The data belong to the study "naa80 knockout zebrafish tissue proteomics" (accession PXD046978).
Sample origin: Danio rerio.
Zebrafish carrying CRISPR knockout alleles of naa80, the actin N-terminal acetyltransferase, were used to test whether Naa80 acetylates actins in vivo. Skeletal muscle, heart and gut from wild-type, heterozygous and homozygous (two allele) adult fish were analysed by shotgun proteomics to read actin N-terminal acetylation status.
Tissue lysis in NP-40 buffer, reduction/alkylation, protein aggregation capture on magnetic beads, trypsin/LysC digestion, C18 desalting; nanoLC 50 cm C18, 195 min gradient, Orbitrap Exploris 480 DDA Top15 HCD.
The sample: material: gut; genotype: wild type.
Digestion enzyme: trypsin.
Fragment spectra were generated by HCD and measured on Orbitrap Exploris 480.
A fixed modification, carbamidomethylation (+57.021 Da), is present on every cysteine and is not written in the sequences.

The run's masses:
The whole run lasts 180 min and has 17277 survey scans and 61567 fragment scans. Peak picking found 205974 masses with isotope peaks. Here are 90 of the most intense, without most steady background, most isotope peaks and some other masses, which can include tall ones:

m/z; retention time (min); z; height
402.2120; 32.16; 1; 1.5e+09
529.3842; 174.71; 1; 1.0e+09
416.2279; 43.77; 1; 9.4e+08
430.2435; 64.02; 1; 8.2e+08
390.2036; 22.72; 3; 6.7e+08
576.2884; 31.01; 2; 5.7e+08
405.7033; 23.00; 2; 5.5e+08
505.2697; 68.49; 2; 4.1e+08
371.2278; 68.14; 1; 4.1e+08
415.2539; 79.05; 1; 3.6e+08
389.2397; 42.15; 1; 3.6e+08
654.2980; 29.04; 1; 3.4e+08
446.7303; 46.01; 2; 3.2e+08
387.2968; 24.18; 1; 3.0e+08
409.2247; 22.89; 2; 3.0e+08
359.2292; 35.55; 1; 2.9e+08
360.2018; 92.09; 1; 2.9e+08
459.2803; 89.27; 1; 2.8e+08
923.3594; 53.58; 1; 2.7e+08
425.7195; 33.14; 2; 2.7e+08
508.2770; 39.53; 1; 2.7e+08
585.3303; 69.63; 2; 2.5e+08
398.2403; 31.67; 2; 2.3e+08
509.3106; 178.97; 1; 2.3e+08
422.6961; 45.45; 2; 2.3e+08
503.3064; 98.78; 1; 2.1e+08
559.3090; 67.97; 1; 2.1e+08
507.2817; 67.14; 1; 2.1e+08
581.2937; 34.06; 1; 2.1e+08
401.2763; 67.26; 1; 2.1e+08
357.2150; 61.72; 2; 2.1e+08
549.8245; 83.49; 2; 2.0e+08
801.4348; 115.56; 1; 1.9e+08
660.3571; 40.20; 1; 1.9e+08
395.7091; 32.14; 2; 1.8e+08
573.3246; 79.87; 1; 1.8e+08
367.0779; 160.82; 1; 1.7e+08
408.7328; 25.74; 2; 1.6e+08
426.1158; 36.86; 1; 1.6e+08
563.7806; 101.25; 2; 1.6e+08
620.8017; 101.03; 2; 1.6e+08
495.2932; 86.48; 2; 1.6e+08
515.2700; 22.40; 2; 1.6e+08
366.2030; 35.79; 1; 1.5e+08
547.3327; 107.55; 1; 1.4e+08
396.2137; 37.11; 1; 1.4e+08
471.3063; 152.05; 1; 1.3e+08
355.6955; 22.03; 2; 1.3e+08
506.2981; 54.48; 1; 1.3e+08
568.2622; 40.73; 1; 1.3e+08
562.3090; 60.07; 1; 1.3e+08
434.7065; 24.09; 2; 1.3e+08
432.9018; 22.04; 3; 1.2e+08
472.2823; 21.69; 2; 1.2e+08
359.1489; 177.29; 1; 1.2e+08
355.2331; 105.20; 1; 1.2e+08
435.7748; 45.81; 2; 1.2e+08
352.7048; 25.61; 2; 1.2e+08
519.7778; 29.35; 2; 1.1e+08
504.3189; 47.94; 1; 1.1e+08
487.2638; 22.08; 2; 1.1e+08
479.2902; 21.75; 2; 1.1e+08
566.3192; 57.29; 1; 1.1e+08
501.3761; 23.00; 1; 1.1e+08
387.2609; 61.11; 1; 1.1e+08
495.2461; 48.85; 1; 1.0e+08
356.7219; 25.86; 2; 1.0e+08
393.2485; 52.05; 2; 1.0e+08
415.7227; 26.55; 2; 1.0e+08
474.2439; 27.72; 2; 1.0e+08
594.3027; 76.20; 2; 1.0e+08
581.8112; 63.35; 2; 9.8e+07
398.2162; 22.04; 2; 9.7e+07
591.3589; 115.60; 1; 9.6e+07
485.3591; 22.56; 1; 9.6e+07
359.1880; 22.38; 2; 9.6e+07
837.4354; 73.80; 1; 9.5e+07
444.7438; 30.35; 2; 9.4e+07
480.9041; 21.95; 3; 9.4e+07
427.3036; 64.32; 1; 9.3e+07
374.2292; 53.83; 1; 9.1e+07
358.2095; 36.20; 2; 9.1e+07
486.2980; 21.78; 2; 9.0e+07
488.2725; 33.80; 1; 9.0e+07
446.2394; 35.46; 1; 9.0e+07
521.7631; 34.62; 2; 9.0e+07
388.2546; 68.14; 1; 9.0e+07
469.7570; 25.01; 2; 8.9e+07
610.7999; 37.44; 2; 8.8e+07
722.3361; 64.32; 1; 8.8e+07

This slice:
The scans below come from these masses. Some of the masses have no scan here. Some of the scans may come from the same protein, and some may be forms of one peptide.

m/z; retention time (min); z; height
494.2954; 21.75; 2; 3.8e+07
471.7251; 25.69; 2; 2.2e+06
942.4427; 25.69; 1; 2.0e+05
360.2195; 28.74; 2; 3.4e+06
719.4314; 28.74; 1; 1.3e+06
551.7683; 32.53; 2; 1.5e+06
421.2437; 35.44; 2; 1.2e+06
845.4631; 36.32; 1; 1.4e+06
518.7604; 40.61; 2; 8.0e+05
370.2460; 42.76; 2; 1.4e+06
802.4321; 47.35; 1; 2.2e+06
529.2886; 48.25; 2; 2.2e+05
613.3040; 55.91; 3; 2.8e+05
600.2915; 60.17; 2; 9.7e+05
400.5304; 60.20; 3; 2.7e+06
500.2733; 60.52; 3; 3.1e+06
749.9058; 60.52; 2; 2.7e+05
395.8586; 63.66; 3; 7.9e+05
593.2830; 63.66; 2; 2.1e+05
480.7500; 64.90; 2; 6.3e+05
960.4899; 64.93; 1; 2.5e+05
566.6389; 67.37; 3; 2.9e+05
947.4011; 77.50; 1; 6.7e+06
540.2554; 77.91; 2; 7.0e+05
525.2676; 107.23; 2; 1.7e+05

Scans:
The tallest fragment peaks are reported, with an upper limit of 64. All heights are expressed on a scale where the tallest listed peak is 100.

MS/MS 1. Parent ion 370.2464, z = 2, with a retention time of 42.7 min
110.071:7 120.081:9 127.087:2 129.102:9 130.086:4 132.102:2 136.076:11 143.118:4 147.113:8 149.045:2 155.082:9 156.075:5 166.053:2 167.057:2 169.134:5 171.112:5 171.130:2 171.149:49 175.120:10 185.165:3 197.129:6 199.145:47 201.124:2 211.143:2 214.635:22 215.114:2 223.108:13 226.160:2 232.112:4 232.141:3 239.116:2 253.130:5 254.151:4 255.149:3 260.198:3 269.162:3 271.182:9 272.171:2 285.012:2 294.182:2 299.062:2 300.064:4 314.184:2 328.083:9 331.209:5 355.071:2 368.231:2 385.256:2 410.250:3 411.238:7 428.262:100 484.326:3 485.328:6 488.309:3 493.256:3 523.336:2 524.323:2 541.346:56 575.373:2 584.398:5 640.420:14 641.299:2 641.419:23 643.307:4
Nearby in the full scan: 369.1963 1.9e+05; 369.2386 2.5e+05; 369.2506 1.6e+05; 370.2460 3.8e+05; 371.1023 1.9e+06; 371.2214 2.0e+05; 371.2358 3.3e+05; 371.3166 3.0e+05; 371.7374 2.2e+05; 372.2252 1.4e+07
Labelled peaks: y1 +R at 175.120 | y2 +G at 232.141 | y3 +V at 331.209 | y4 +P at 428.262 | y4++ at 214.635 | y5 +I at 541.346 | y6 +V at 640.420 | b2 +VV at 199.145 | y2-NH3 at 215.114 | y3-NH3 at 314.184 | y4-H2O at 410.250 | y4-NH3 at 411.238 | y5-NH3 at 524.323 | a2 at 171.149 | int PV-CO at 169.134 | int PV at 197.129 | int IP at 211.143 | int PVG at 254.151
First choice: VVIPVGR
Confidence in the match: 0.99
Source protein: Epiplakin isoform X1 (eppk1, A0AC58HX54)

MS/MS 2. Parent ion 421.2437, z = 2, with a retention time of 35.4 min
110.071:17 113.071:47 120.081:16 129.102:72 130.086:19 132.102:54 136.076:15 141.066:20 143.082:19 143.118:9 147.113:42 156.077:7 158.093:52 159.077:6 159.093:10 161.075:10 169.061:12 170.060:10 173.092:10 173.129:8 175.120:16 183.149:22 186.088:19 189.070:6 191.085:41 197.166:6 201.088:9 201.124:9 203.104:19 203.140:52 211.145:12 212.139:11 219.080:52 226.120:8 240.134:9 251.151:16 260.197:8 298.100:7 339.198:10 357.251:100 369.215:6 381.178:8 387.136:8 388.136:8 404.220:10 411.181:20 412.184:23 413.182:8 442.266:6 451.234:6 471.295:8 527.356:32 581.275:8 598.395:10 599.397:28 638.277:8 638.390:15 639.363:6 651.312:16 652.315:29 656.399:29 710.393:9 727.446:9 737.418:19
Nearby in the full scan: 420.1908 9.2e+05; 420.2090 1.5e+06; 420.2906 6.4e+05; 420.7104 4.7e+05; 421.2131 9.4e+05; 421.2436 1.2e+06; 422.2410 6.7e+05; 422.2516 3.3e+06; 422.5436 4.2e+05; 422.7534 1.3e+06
Labelled peaks: y1 +K at 147.113 | y2 +I at 260.197 | y3 +P at 357.251 | y5 +GI at 527.356 | y6 +E at 656.399 | b2 +NA at 186.088 | y1-H2O at 129.102 | y1-NH3 at 130.086 | y6-H2O at 638.390 | b2-NH3 at 169.061 | a2 at 158.093
First choice: NAEGIPIK
Confidence in the match: 0.99
Source protein: Dynein light chain roadblock (dynlrb1, Q7ZUX8)

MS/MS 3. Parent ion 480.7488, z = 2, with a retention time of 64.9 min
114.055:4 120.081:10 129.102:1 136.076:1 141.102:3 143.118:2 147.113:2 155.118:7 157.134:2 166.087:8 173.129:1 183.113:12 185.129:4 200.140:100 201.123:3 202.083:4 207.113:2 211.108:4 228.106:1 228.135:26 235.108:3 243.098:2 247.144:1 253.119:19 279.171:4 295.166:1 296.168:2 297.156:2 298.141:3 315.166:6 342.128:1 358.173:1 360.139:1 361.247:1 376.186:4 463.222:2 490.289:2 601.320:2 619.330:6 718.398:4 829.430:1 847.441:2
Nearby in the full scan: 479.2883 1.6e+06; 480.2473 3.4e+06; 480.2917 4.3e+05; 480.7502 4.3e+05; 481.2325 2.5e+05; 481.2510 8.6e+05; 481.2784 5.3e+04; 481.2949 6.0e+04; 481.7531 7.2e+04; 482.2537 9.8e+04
Labelled peaks: y1 +K at 147.113 | y3 +TI at 361.247 | y4 +E at 490.289 | y5 +E at 619.330 | y6 +V at 718.398 | y7 +E at 847.441 | b1 +[+42.0106]-A at 114.055 | b2 +E at 243.098 | y1-H2O at 129.102 | y5-H2O at 601.320 | y7-H2O at 829.430
First choice: [+42.0106]-AEVEETIK
Confidence in the match: 0.90
Source protein: Dynein light chain roadblock (dynlrb1, Q7ZUX8)

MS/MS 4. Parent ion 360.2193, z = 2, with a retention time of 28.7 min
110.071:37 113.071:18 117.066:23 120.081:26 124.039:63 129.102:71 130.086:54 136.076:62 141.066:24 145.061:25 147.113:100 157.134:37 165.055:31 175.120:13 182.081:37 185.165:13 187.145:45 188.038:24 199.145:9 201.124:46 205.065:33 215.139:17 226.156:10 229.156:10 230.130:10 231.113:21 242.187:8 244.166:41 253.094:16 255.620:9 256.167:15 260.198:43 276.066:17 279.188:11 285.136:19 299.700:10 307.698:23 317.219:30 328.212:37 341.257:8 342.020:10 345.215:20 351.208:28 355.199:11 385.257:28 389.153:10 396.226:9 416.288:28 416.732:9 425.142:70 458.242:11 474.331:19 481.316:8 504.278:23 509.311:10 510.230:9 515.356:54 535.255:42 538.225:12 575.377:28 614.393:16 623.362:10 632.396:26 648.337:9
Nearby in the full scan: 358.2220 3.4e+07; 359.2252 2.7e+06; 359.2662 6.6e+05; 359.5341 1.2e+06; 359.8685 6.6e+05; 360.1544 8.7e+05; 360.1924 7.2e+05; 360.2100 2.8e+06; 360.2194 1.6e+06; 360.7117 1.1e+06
Labelled peaks: y1 +K at 147.113 | y2 +I at 260.198 | y4 +IT at 474.331 | y5 +T at 575.377 | y6 +G at 632.396 | b2 +SG at 145.061 | y1-H2O at 129.102 | y1-NH3 at 130.086 | y2-H2O at 242.187 | y4-NH3++ at 229.156 | y5-H2O++ at 279.188 | y6-H2O at 614.393 | y6-H2O++ at 307.698 | a2 at 117.066
First choice: SGTITIK
Confidence in the match: 0.98
Source protein: Epiplakin isoform X1 (eppk1, A0AC58HX54)

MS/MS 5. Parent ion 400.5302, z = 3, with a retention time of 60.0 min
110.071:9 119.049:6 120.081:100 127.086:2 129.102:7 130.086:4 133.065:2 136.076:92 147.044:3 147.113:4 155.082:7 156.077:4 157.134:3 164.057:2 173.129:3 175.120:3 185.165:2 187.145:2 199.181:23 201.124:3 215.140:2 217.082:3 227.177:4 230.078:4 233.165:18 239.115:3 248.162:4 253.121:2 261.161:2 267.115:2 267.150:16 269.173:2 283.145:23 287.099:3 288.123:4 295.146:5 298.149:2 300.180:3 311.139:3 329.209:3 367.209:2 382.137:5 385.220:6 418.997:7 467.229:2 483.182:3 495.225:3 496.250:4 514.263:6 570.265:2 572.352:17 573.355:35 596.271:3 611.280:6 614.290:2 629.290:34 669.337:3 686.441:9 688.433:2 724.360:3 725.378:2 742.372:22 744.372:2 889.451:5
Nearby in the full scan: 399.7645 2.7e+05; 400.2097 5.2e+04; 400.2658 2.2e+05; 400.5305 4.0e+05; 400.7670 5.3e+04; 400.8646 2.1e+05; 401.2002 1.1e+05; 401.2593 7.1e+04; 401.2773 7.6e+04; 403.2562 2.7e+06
Labelled peaks: y1 +K at 147.113 | y2 +T at 248.162 | y3 +H at 385.220 | y4 +E at 514.263 | y5 +D at 629.290 | y6 +I at 742.372 | y7 +F at 889.451 | b2 +YF at 311.139 | y1-H2O at 129.102 | y1-NH3 at 130.086 | y3-H2O at 367.209 | y4-H2O at 496.250 | y5-H2O at 611.280 | y6-H2O at 724.360 | a2 at 283.145 | int FI-CO at 233.165 | int HT at 239.115 | int FI at 261.161 | int FF-CO at 267.150 | int FF at 295.146 | int DEH at 382.137 | int DEHT at 483.182 | Imm-H at 110.071 | Imm-F at 120.081 | Imm-Y at 136.076
First choice: YFFIDEHTK
Confidence in the match: 0.99
Source protein: Epiplakin isoform X1 (eppk1, A0AC58HX54)

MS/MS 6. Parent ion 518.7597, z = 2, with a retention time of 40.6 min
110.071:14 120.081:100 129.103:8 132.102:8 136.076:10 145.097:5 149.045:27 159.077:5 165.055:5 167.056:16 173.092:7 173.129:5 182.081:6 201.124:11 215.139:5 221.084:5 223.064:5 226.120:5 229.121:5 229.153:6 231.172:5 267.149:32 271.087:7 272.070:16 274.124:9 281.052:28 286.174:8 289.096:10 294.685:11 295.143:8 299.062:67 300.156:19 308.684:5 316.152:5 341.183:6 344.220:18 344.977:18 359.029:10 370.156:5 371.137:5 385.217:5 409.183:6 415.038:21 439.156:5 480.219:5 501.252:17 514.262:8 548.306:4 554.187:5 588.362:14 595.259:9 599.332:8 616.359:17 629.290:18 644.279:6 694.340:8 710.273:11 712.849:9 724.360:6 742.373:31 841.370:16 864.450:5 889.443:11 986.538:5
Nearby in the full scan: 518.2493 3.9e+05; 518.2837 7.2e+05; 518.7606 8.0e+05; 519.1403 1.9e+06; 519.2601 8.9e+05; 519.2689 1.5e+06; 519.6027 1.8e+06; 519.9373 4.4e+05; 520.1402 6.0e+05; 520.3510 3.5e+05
Against scan 5, the neutral mass is about 163.06 Da lighter. Recurring here: that scan's y3, y4, y5, y6 and y7.
Labelled peaks: y3 +HTK at 385.217 | y4 +E at 514.262 | y5 +D at 629.290 | y6 +I at 742.373 | y7 +F at 889.443 | b2 +FF at 295.143 | y1-H2O at 129.103 | y6-H2O at 724.360 | a2 at 267.149 | Imm-H at 110.071 | Imm-F at 120.081
First choice: FFIDEHTK
Confidence in the match: 0.85
Source protein: Epiplakin isoform X1 (eppk1, A0AC58HX54)

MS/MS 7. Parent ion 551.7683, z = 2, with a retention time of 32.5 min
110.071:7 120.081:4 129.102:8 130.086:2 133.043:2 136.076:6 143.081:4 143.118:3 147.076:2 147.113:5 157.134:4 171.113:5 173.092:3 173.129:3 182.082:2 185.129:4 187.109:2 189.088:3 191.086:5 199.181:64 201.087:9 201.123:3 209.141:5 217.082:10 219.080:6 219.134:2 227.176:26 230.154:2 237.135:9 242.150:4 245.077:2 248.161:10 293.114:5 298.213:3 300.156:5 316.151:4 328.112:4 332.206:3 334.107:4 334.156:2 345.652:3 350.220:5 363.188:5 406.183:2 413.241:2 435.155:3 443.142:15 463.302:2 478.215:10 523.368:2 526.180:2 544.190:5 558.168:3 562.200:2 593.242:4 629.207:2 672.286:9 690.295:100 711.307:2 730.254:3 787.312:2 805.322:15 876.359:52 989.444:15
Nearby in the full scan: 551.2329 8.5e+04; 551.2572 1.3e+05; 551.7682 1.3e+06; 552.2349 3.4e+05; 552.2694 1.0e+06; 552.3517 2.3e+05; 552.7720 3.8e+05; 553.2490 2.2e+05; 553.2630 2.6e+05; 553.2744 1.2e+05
Labelled peaks: y1 +K at 147.113 | y2 +T at 248.161 | y3 +D at 363.188 | y4 +D at 478.215 | y5 +D at 593.242 | y6 +P at 690.295 | y6++ at 345.652 | y7 +D at 805.322 | y8 +A at 876.359 | y9 +L at 989.444 | b2 +IL at 227.176 | b3 +A at 298.213 | b4 +D at 413.241 | y1-H2O at 129.102 | y1-NH3 at 130.086 | y6-H2O at 672.286 | y7-H2O at 787.312 | a2 at 199.181 | int LA-CO at 157.134 | int LA at 185.129 | int DT-CO at 189.088 | int DT at 217.082 | int LAD at 300.156 | int DPD at 328.112 | int DPDD at 443.142 | int PDDDT at 544.190
First choice: ILADPDDDTK
Confidence in the match: 0.99
Source protein: Epiplakin isoform X1 (eppk1, A0AC58HX54)

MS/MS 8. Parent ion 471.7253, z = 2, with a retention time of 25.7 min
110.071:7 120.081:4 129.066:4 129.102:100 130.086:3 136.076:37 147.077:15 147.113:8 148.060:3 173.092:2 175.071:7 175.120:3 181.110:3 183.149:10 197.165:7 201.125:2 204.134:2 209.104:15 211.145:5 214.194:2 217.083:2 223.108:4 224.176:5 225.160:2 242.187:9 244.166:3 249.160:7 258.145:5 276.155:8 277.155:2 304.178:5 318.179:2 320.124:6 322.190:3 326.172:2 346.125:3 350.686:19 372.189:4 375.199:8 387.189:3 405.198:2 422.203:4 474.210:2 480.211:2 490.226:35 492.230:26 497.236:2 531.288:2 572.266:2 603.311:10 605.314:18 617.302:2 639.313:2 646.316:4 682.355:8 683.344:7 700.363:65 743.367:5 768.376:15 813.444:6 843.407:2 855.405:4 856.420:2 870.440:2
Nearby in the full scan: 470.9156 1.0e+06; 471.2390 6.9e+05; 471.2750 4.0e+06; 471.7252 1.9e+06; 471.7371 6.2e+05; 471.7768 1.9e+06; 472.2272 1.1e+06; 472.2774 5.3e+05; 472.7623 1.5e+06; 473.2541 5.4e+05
Labelled peaks: y1 +K at 147.113 | y2 +E at 276.155 | y3 +E at 405.198 | y4 +S at 492.230 | y5 +I at 605.314 | y6 +Y at 768.376 | y7 +S at 855.405 | b2 +SS at 175.071 | y1-H2O at 129.102 | y1-NH3 at 130.086 | y2-H2O at 258.145 | y3-H2O at 387.189 | b3-H2O at 320.124 | a2 at 147.077 | int SEE at 346.125 | Imm-Y at 136.076
First choice: SSYISEEK
Confidence in the match: 0.99
Source protein: Epiplakin isoform X1 (eppk1, A0AC58HX54)

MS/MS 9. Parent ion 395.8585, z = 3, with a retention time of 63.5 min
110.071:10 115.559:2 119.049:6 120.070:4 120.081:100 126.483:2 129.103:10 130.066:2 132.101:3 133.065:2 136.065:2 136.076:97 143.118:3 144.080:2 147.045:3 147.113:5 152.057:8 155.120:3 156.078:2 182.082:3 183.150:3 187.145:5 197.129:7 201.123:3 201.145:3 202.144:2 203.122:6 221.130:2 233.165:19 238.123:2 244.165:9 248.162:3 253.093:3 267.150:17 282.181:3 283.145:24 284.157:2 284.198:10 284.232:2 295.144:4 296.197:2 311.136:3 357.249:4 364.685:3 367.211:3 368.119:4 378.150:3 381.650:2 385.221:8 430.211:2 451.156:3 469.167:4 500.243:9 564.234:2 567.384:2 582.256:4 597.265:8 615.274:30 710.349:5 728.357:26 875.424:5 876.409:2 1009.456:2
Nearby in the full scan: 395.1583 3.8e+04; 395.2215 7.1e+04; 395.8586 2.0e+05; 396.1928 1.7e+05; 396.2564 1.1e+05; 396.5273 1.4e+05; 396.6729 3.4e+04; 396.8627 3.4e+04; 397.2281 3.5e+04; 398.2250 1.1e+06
Labelled peaks: y1 +K at 147.113 | y2 +T at 248.162 | y3 +H at 385.221 | y4 +D at 500.243 | y5 +D at 615.274 | y6 +I at 728.357 | y6++ at 364.685 | y7 +F at 875.424 | b2 +YF at 311.136 | y1-H2O at 129.103 | y3-H2O at 367.211 | y5-H2O at 597.265 | y6-H2O at 710.349 | a2 at 283.145 | a3 at 430.211 | int DH at 253.093 | int FF-CO at 267.150 | int FF at 295.144 | int DDH at 368.119 | int DDHT at 469.167 | Imm-H at 110.071 | Imm-F at 120.081 | Imm-Y at 136.076
First choice: YFFIDDHTK
Confidence in the match: 0.99
Source protein: Epiplakin isoform X1 (eppk1, A0AC58HX54)

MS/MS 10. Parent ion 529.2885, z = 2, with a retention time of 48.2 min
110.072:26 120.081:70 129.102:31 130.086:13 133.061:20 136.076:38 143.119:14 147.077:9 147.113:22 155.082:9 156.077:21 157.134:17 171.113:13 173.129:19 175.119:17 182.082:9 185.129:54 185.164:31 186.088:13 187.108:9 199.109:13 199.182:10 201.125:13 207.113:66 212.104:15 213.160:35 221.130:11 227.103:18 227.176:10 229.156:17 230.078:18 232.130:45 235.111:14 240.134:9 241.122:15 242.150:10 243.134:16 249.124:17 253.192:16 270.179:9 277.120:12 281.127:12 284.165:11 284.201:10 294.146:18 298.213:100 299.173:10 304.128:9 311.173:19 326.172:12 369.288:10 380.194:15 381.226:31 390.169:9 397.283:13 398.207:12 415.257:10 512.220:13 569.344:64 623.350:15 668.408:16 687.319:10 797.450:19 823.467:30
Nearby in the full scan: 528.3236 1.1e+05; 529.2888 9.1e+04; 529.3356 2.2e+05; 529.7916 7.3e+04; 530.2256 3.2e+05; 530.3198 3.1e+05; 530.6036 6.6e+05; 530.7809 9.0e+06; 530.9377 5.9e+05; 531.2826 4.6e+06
Labelled peaks: y1 +K at 147.113 | y3 +PH at 381.226 | y5 +LE at 623.350 | y7 +SI at 823.467 | b2 +SF at 235.111 | y1-H2O at 129.102 | y1-NH3 at 130.086 | b3-H2O at 304.128 | a2 at 207.113 | a3 at 294.146 | Imm-H at 110.072 | Imm-F at 120.081
First choice: SFSILEPHK
Confidence in the match: 0.30
Competing matches: YPEVPPTVR (confidence 0.25)
The fragments do not clearly separate these candidates.
Source protein: tRNA (guanine-N(7)-)-methyltransferase non-catalytic subunit wdr4 (wdr4, A4IGH4), if the peptide is right

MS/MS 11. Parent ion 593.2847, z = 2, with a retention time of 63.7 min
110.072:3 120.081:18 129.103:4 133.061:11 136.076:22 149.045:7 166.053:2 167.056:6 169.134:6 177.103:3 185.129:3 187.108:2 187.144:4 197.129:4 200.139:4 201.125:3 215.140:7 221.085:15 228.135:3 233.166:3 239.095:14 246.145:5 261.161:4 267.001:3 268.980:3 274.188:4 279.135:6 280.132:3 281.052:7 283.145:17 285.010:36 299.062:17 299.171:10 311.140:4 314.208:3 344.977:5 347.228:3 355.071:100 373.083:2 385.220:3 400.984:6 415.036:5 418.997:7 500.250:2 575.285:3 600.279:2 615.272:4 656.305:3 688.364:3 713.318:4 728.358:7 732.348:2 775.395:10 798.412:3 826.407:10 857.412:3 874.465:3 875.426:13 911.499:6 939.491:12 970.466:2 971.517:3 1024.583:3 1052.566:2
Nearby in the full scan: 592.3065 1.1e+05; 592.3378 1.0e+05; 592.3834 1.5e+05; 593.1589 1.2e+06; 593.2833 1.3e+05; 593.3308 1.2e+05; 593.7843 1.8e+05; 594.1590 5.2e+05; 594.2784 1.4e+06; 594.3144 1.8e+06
The same neutral mass as scan 9, at another charge and at about the same time. Recurring here: scan 9's b2, y3, y4, y5, y6 and y7.
Labelled peaks: y3 +HTK at 385.220 | y4 +D at 500.250 | y5 +D at 615.272 | y6 +I at 728.358 | y7 +F at 875.426 | b2 +YF at 311.140 | y1-H2O at 129.103 | y7-H2O at 857.412 | a2 at 283.145 | Imm-H at 110.072 | Imm-F at 120.081 | Imm-Y at 136.076
First choice: YFFIDDHTK
Confidence in the match: 0.85
Source protein: Epiplakin isoform X1 (eppk1, A0AC58HX54)

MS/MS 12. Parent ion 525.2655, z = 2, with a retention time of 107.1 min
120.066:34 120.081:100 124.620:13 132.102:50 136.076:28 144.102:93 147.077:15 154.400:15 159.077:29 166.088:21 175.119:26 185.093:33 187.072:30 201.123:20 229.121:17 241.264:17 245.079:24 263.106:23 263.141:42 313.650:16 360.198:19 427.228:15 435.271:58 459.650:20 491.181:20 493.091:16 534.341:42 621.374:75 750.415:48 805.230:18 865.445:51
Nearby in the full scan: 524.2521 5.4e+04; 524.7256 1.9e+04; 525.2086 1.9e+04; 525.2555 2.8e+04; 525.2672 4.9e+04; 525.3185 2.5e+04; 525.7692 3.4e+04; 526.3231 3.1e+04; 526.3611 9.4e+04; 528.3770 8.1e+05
Labelled peaks: y1 +R at 175.119 | y3 +FL at 435.271 | y4 +V at 534.341 | y5 +S at 621.374 | y6 +E at 750.415 | y7 +D at 865.445 | b2 +[+42.0106]-AA at 185.093 | int AD-CO at 159.077 | int AD at 187.072 | int DE at 245.079 | Imm-F at 120.081
First choice: [+42.0106]-AADESVFLR
Confidence in the match: 0.99
Source protein: Serine/threonine-protein phosphatase CPPED1 (cpped1, Q5U3W0)

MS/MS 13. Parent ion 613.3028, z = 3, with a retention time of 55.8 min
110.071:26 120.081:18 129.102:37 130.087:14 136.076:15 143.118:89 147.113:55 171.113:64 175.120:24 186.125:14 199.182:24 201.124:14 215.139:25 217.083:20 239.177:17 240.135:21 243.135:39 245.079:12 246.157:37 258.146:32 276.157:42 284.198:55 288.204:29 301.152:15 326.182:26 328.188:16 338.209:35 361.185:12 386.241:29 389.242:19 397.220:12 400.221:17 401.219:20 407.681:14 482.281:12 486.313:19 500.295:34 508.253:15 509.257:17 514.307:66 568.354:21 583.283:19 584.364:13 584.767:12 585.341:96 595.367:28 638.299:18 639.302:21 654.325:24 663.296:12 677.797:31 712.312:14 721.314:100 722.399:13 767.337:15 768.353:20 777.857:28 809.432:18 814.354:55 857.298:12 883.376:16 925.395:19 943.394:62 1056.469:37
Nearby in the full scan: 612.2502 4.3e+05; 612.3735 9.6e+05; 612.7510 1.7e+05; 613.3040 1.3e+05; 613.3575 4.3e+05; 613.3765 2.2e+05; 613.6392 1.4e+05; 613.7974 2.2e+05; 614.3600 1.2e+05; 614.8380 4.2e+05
Labelled peaks: y1 +R at 175.120 | y2 +I at 288.204 | y5 +PAE at 585.341 | y6 +H at 722.399 | y7 +S at 809.432 | y10++ +DDE at 584.767 | y12++ +GE at 677.797 | y13++ +S at 721.314 | y14++ +I at 777.857 | b2 +GI at 171.113 | b3 +I at 284.198 | y3-NH3 at 400.221 | y13-H2O++ at 712.312 | a2 at 143.118 | int ISG-H2O at 240.135 | int ISG at 258.146 | Imm-H at 110.071
First choice: GIIISGEDDESHPAEIR
Confidence in the match: 0.99
Source protein: PITH domain-containing protein 1 (pithd1, Q6NYX8)

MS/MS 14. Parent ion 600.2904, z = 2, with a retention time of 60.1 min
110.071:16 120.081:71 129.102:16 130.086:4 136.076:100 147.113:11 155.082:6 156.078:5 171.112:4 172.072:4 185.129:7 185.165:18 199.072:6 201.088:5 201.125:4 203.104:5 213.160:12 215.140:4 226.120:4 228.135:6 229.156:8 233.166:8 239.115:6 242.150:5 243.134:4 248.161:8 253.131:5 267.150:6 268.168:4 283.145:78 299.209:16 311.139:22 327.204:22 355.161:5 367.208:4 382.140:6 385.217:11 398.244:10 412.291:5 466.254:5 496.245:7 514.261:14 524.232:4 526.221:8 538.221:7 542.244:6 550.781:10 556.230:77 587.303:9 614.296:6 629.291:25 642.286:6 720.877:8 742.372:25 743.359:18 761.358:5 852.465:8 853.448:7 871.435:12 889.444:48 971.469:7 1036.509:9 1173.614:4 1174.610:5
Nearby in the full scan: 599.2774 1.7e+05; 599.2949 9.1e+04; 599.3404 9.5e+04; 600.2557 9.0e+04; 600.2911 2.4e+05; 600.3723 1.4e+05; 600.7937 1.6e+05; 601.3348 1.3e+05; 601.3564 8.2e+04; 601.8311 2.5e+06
The same neutral mass as scan 5, at another charge and at about the same time. Recurring here: scan 5's b2, y1, y2, y3, y4, y5, y6 and y7.
Labelled peaks: y1 +K at 147.113 | y2 +T at 248.161 | y3 +H at 385.217 | y4 +E at 514.261 | y5 +D at 629.291 | y6 +I at 742.372 | y7 +F at 889.444 | y8 +F at 1036.509 | b2 +YF at 311.139 | y1-H2O at 129.102 | y1-NH3 at 130.086 | y3-H2O at 367.208 | y4-H2O at 496.245 | y7-H2O at 871.435 | a2 at 283.145 | int HT at 239.115 | Imm-H at 110.071 | Imm-F at 120.081 | Imm-Y at 136.076
First choice: YFFIDEHTK
Confidence in the match: 0.99
Source protein: Epiplakin isoform X1 (eppk1, A0AC58HX54)

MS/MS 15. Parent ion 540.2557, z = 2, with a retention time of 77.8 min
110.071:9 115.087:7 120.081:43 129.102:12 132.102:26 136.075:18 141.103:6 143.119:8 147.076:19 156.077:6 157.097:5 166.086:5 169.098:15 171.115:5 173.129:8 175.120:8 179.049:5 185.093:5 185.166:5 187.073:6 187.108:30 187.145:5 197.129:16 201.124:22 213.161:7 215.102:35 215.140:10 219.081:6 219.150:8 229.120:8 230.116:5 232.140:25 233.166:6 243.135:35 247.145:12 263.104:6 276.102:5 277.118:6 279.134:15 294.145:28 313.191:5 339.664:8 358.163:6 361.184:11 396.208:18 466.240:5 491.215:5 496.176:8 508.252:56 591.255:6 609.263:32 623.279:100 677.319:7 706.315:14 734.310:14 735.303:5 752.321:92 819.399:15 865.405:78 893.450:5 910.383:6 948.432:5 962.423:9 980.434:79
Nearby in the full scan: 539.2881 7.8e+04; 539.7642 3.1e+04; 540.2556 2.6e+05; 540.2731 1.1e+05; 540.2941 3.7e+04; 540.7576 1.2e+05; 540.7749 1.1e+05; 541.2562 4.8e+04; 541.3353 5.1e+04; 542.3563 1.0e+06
Labelled peaks: y1 +R at 175.120 | y2 +G at 232.140 | y3 +E at 361.184 | y4 +F at 508.252 | y5 +D at 623.279 | y6 +E at 752.321 | y7 +L at 865.405 | y8 +D at 980.434 | b2 +VD at 215.102 | y6-H2O at 734.310 | y8-H2O at 962.423 | a2 at 187.108 | int EG at 187.073 | int DL-CO at 201.124 | int LE-CO at 215.140 | int DL at 229.120 | int LE at 243.135 | int DF at 263.104 | int FE at 277.118 | int DLE at 358.163 | Imm-F at 120.081
First choice: VDLEDFEGR
Confidence in the match: 0.99
Source protein: Microfibril-associated glycoprotein 4 (mfap4.12, A0AC58G591)

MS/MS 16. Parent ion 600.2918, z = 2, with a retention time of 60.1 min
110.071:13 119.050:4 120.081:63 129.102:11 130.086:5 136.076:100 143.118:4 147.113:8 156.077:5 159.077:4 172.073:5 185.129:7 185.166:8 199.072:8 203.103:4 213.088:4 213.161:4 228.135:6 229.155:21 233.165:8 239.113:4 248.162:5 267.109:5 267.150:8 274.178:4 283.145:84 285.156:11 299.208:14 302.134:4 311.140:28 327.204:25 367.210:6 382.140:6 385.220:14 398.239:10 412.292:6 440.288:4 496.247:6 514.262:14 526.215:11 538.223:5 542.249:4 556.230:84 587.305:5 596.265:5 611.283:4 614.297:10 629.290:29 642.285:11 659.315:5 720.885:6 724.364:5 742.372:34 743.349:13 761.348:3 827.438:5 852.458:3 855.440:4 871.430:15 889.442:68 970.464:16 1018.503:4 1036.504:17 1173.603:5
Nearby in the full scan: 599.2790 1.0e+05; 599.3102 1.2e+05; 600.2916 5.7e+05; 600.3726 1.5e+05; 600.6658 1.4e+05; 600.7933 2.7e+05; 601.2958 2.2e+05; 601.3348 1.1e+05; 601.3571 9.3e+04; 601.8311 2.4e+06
Same neutral mass as scan 5, at another charge and at about the same time. The peaks in common include scan 5's b2, y1, y2, y3, y4, y5, y6 and y7.
Labelled peaks: y1 +K at 147.113 | y2 +T at 248.162 | y3 +H at 385.220 | y4 +E at 514.262 | y5 +D at 629.290 | y6 +I at 742.372 | y7 +F at 889.442 | y8 +F at 1036.504 | b2 +YF at 311.140 | y1-H2O at 129.102 | y1-NH3 at 130.086 | y3-H2O at 367.210 | y4-H2O at 496.247 | y5-H2O at 611.283 | y6-H2O at 724.364 | y7-H2O at 871.430 | y8-H2O at 1018.503 | a2 at 283.145 | int HT at 239.113 | int EH at 267.109 | Imm-H at 110.071 | Imm-F at 120.081 | Imm-Y at 136.076
First choice: YFFIDEHTK
Confidence in the match: 0.99
Source protein: Epiplakin isoform X1 (eppk1, A0AC58HX54)

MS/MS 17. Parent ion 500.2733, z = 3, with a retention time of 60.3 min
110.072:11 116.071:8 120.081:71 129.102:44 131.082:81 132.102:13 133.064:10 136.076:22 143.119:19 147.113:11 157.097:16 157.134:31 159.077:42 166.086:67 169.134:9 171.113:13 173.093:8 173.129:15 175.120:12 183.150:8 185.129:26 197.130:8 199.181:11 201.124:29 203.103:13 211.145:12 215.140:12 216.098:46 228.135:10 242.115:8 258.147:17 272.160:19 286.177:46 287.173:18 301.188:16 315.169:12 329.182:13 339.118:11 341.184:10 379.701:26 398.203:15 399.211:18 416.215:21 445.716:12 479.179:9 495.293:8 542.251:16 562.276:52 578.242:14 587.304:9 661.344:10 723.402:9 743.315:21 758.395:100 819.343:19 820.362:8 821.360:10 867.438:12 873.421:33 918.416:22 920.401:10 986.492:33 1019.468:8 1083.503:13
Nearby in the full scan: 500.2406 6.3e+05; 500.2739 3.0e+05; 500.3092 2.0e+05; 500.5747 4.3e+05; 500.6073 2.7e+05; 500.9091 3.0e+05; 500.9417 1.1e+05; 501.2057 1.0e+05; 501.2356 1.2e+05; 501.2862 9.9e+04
Labelled peaks: y1 +R at 175.120 | y3 +SH at 399.211 | y4 +Y at 562.276 | y5 +V at 661.344 | y6 +P at 758.395 | y6++ at 379.701 | y7 +D at 873.421 | b2 +IA at 185.129 | b3 +T at 286.177 | b6-H2O at 495.293 | b8-H2O at 723.402 | a2 at 157.134 | int TGG at 216.098 | int GGI at 228.135 | int TGGI at 329.182 | Imm-H at 110.072 | Imm-Y at 136.076
First choice: IATGGIIDPVYSHR
Confidence in the match: 0.99
Source protein: Epiplakin isoform X1 (eppk1, A0AC58HX54)

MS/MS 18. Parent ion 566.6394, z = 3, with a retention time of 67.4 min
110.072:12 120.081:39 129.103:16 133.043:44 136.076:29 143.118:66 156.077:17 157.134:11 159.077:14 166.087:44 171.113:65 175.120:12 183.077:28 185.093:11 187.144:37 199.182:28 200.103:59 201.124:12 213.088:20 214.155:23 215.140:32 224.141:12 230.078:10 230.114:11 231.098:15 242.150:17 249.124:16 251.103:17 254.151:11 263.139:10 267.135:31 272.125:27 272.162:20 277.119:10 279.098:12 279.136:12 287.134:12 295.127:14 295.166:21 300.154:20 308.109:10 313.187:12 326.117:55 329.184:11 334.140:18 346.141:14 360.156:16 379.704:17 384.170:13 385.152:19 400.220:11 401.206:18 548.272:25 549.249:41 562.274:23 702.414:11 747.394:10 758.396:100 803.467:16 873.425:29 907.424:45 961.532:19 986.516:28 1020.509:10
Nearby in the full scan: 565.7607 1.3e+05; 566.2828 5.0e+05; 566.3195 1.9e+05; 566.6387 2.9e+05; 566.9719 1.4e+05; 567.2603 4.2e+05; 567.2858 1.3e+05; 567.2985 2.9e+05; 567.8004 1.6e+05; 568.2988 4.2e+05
Relative to scan 17, this peptide measures about 199.10 Da heavier. The peaks in common include scan 17's y1, y4, y6, y6++ and y7.
Labelled peaks: y1 +R at 175.120 | y4 +YSH at 562.274 | y6 +PV at 758.396 | y6++ at 379.704 | y7 +D at 873.425 | y8 +I at 986.516 | b2 +AQ at 200.103 | b3 +I at 313.187 | b2-NH3 at 183.077 | int ATG at 230.114 | int ATGG at 287.134 | int TGGI at 329.184 | Imm-H at 110.072 | Imm-Y at 136.076
First choice: AQIATGGIIDPVYSHR
Confidence in the match: 0.90
Source protein: Epiplakin isoform X1 (eppk1, A0AC58HX54)

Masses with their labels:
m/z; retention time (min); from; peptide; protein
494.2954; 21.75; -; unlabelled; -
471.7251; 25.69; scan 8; SSYISEEK; eppk1
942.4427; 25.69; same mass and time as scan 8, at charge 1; SSYISEEK; eppk1
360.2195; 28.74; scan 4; SGTITIK; eppk1
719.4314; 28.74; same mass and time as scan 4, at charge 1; SGTITIK; eppk1
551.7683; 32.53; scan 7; ILADPDDDTK; eppk1
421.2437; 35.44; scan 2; NAEGIPIK; dynlrb1
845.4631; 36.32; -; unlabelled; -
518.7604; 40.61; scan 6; FFIDEHTK; eppk1
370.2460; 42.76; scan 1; VVIPVGR; eppk1
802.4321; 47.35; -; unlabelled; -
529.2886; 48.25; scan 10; SFSILEPHK (only a guess); wdr4, if the peptide is right
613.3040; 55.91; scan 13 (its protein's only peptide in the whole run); GIIISGEDDESHPAEIR; pithd1 (rests on one peptide)
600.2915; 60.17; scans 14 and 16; YFFIDEHTK; eppk1
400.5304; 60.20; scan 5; YFFIDEHTK; eppk1
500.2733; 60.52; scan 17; IATGGIIDPVYSHR; eppk1
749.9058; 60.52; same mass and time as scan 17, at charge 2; IATGGIIDPVYSHR; eppk1
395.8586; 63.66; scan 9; YFFIDDHTK; eppk1
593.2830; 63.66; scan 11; YFFIDDHTK; eppk1
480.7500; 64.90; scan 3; [+42.0106]-AEVEETIK; dynlrb1
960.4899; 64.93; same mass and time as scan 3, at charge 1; [+42.0106]-AEVEETIK; dynlrb1
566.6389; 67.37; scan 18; AQIATGGIIDPVYSHR; eppk1
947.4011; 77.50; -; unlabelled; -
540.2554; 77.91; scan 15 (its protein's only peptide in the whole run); VDLEDFEGR; mfap4.12 (rests on one peptide)
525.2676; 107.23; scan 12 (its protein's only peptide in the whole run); [+42.0106]-AADESVFLR; cpped1 (rests on one peptide)

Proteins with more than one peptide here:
- Scans 1, 4, 5, 6, 7, 8, 9, 11, 14, 16, 17 and 18: 9 peptides of Epiplakin isoform X1 (eppk1, A0AC58HX54). These scans cover residues 1116-1122, 1703-1712, 1752-1760, 1788-1795, 2008-2023, 2091-2099 and 3161-3167 of its 5476 residues.
- Scans 2 and 3: 2 peptides of Dynein light chain roadblock (dynlrb1, Q7ZUX8). These scans cover residues 2-9 and 24-31 of its 96 residues.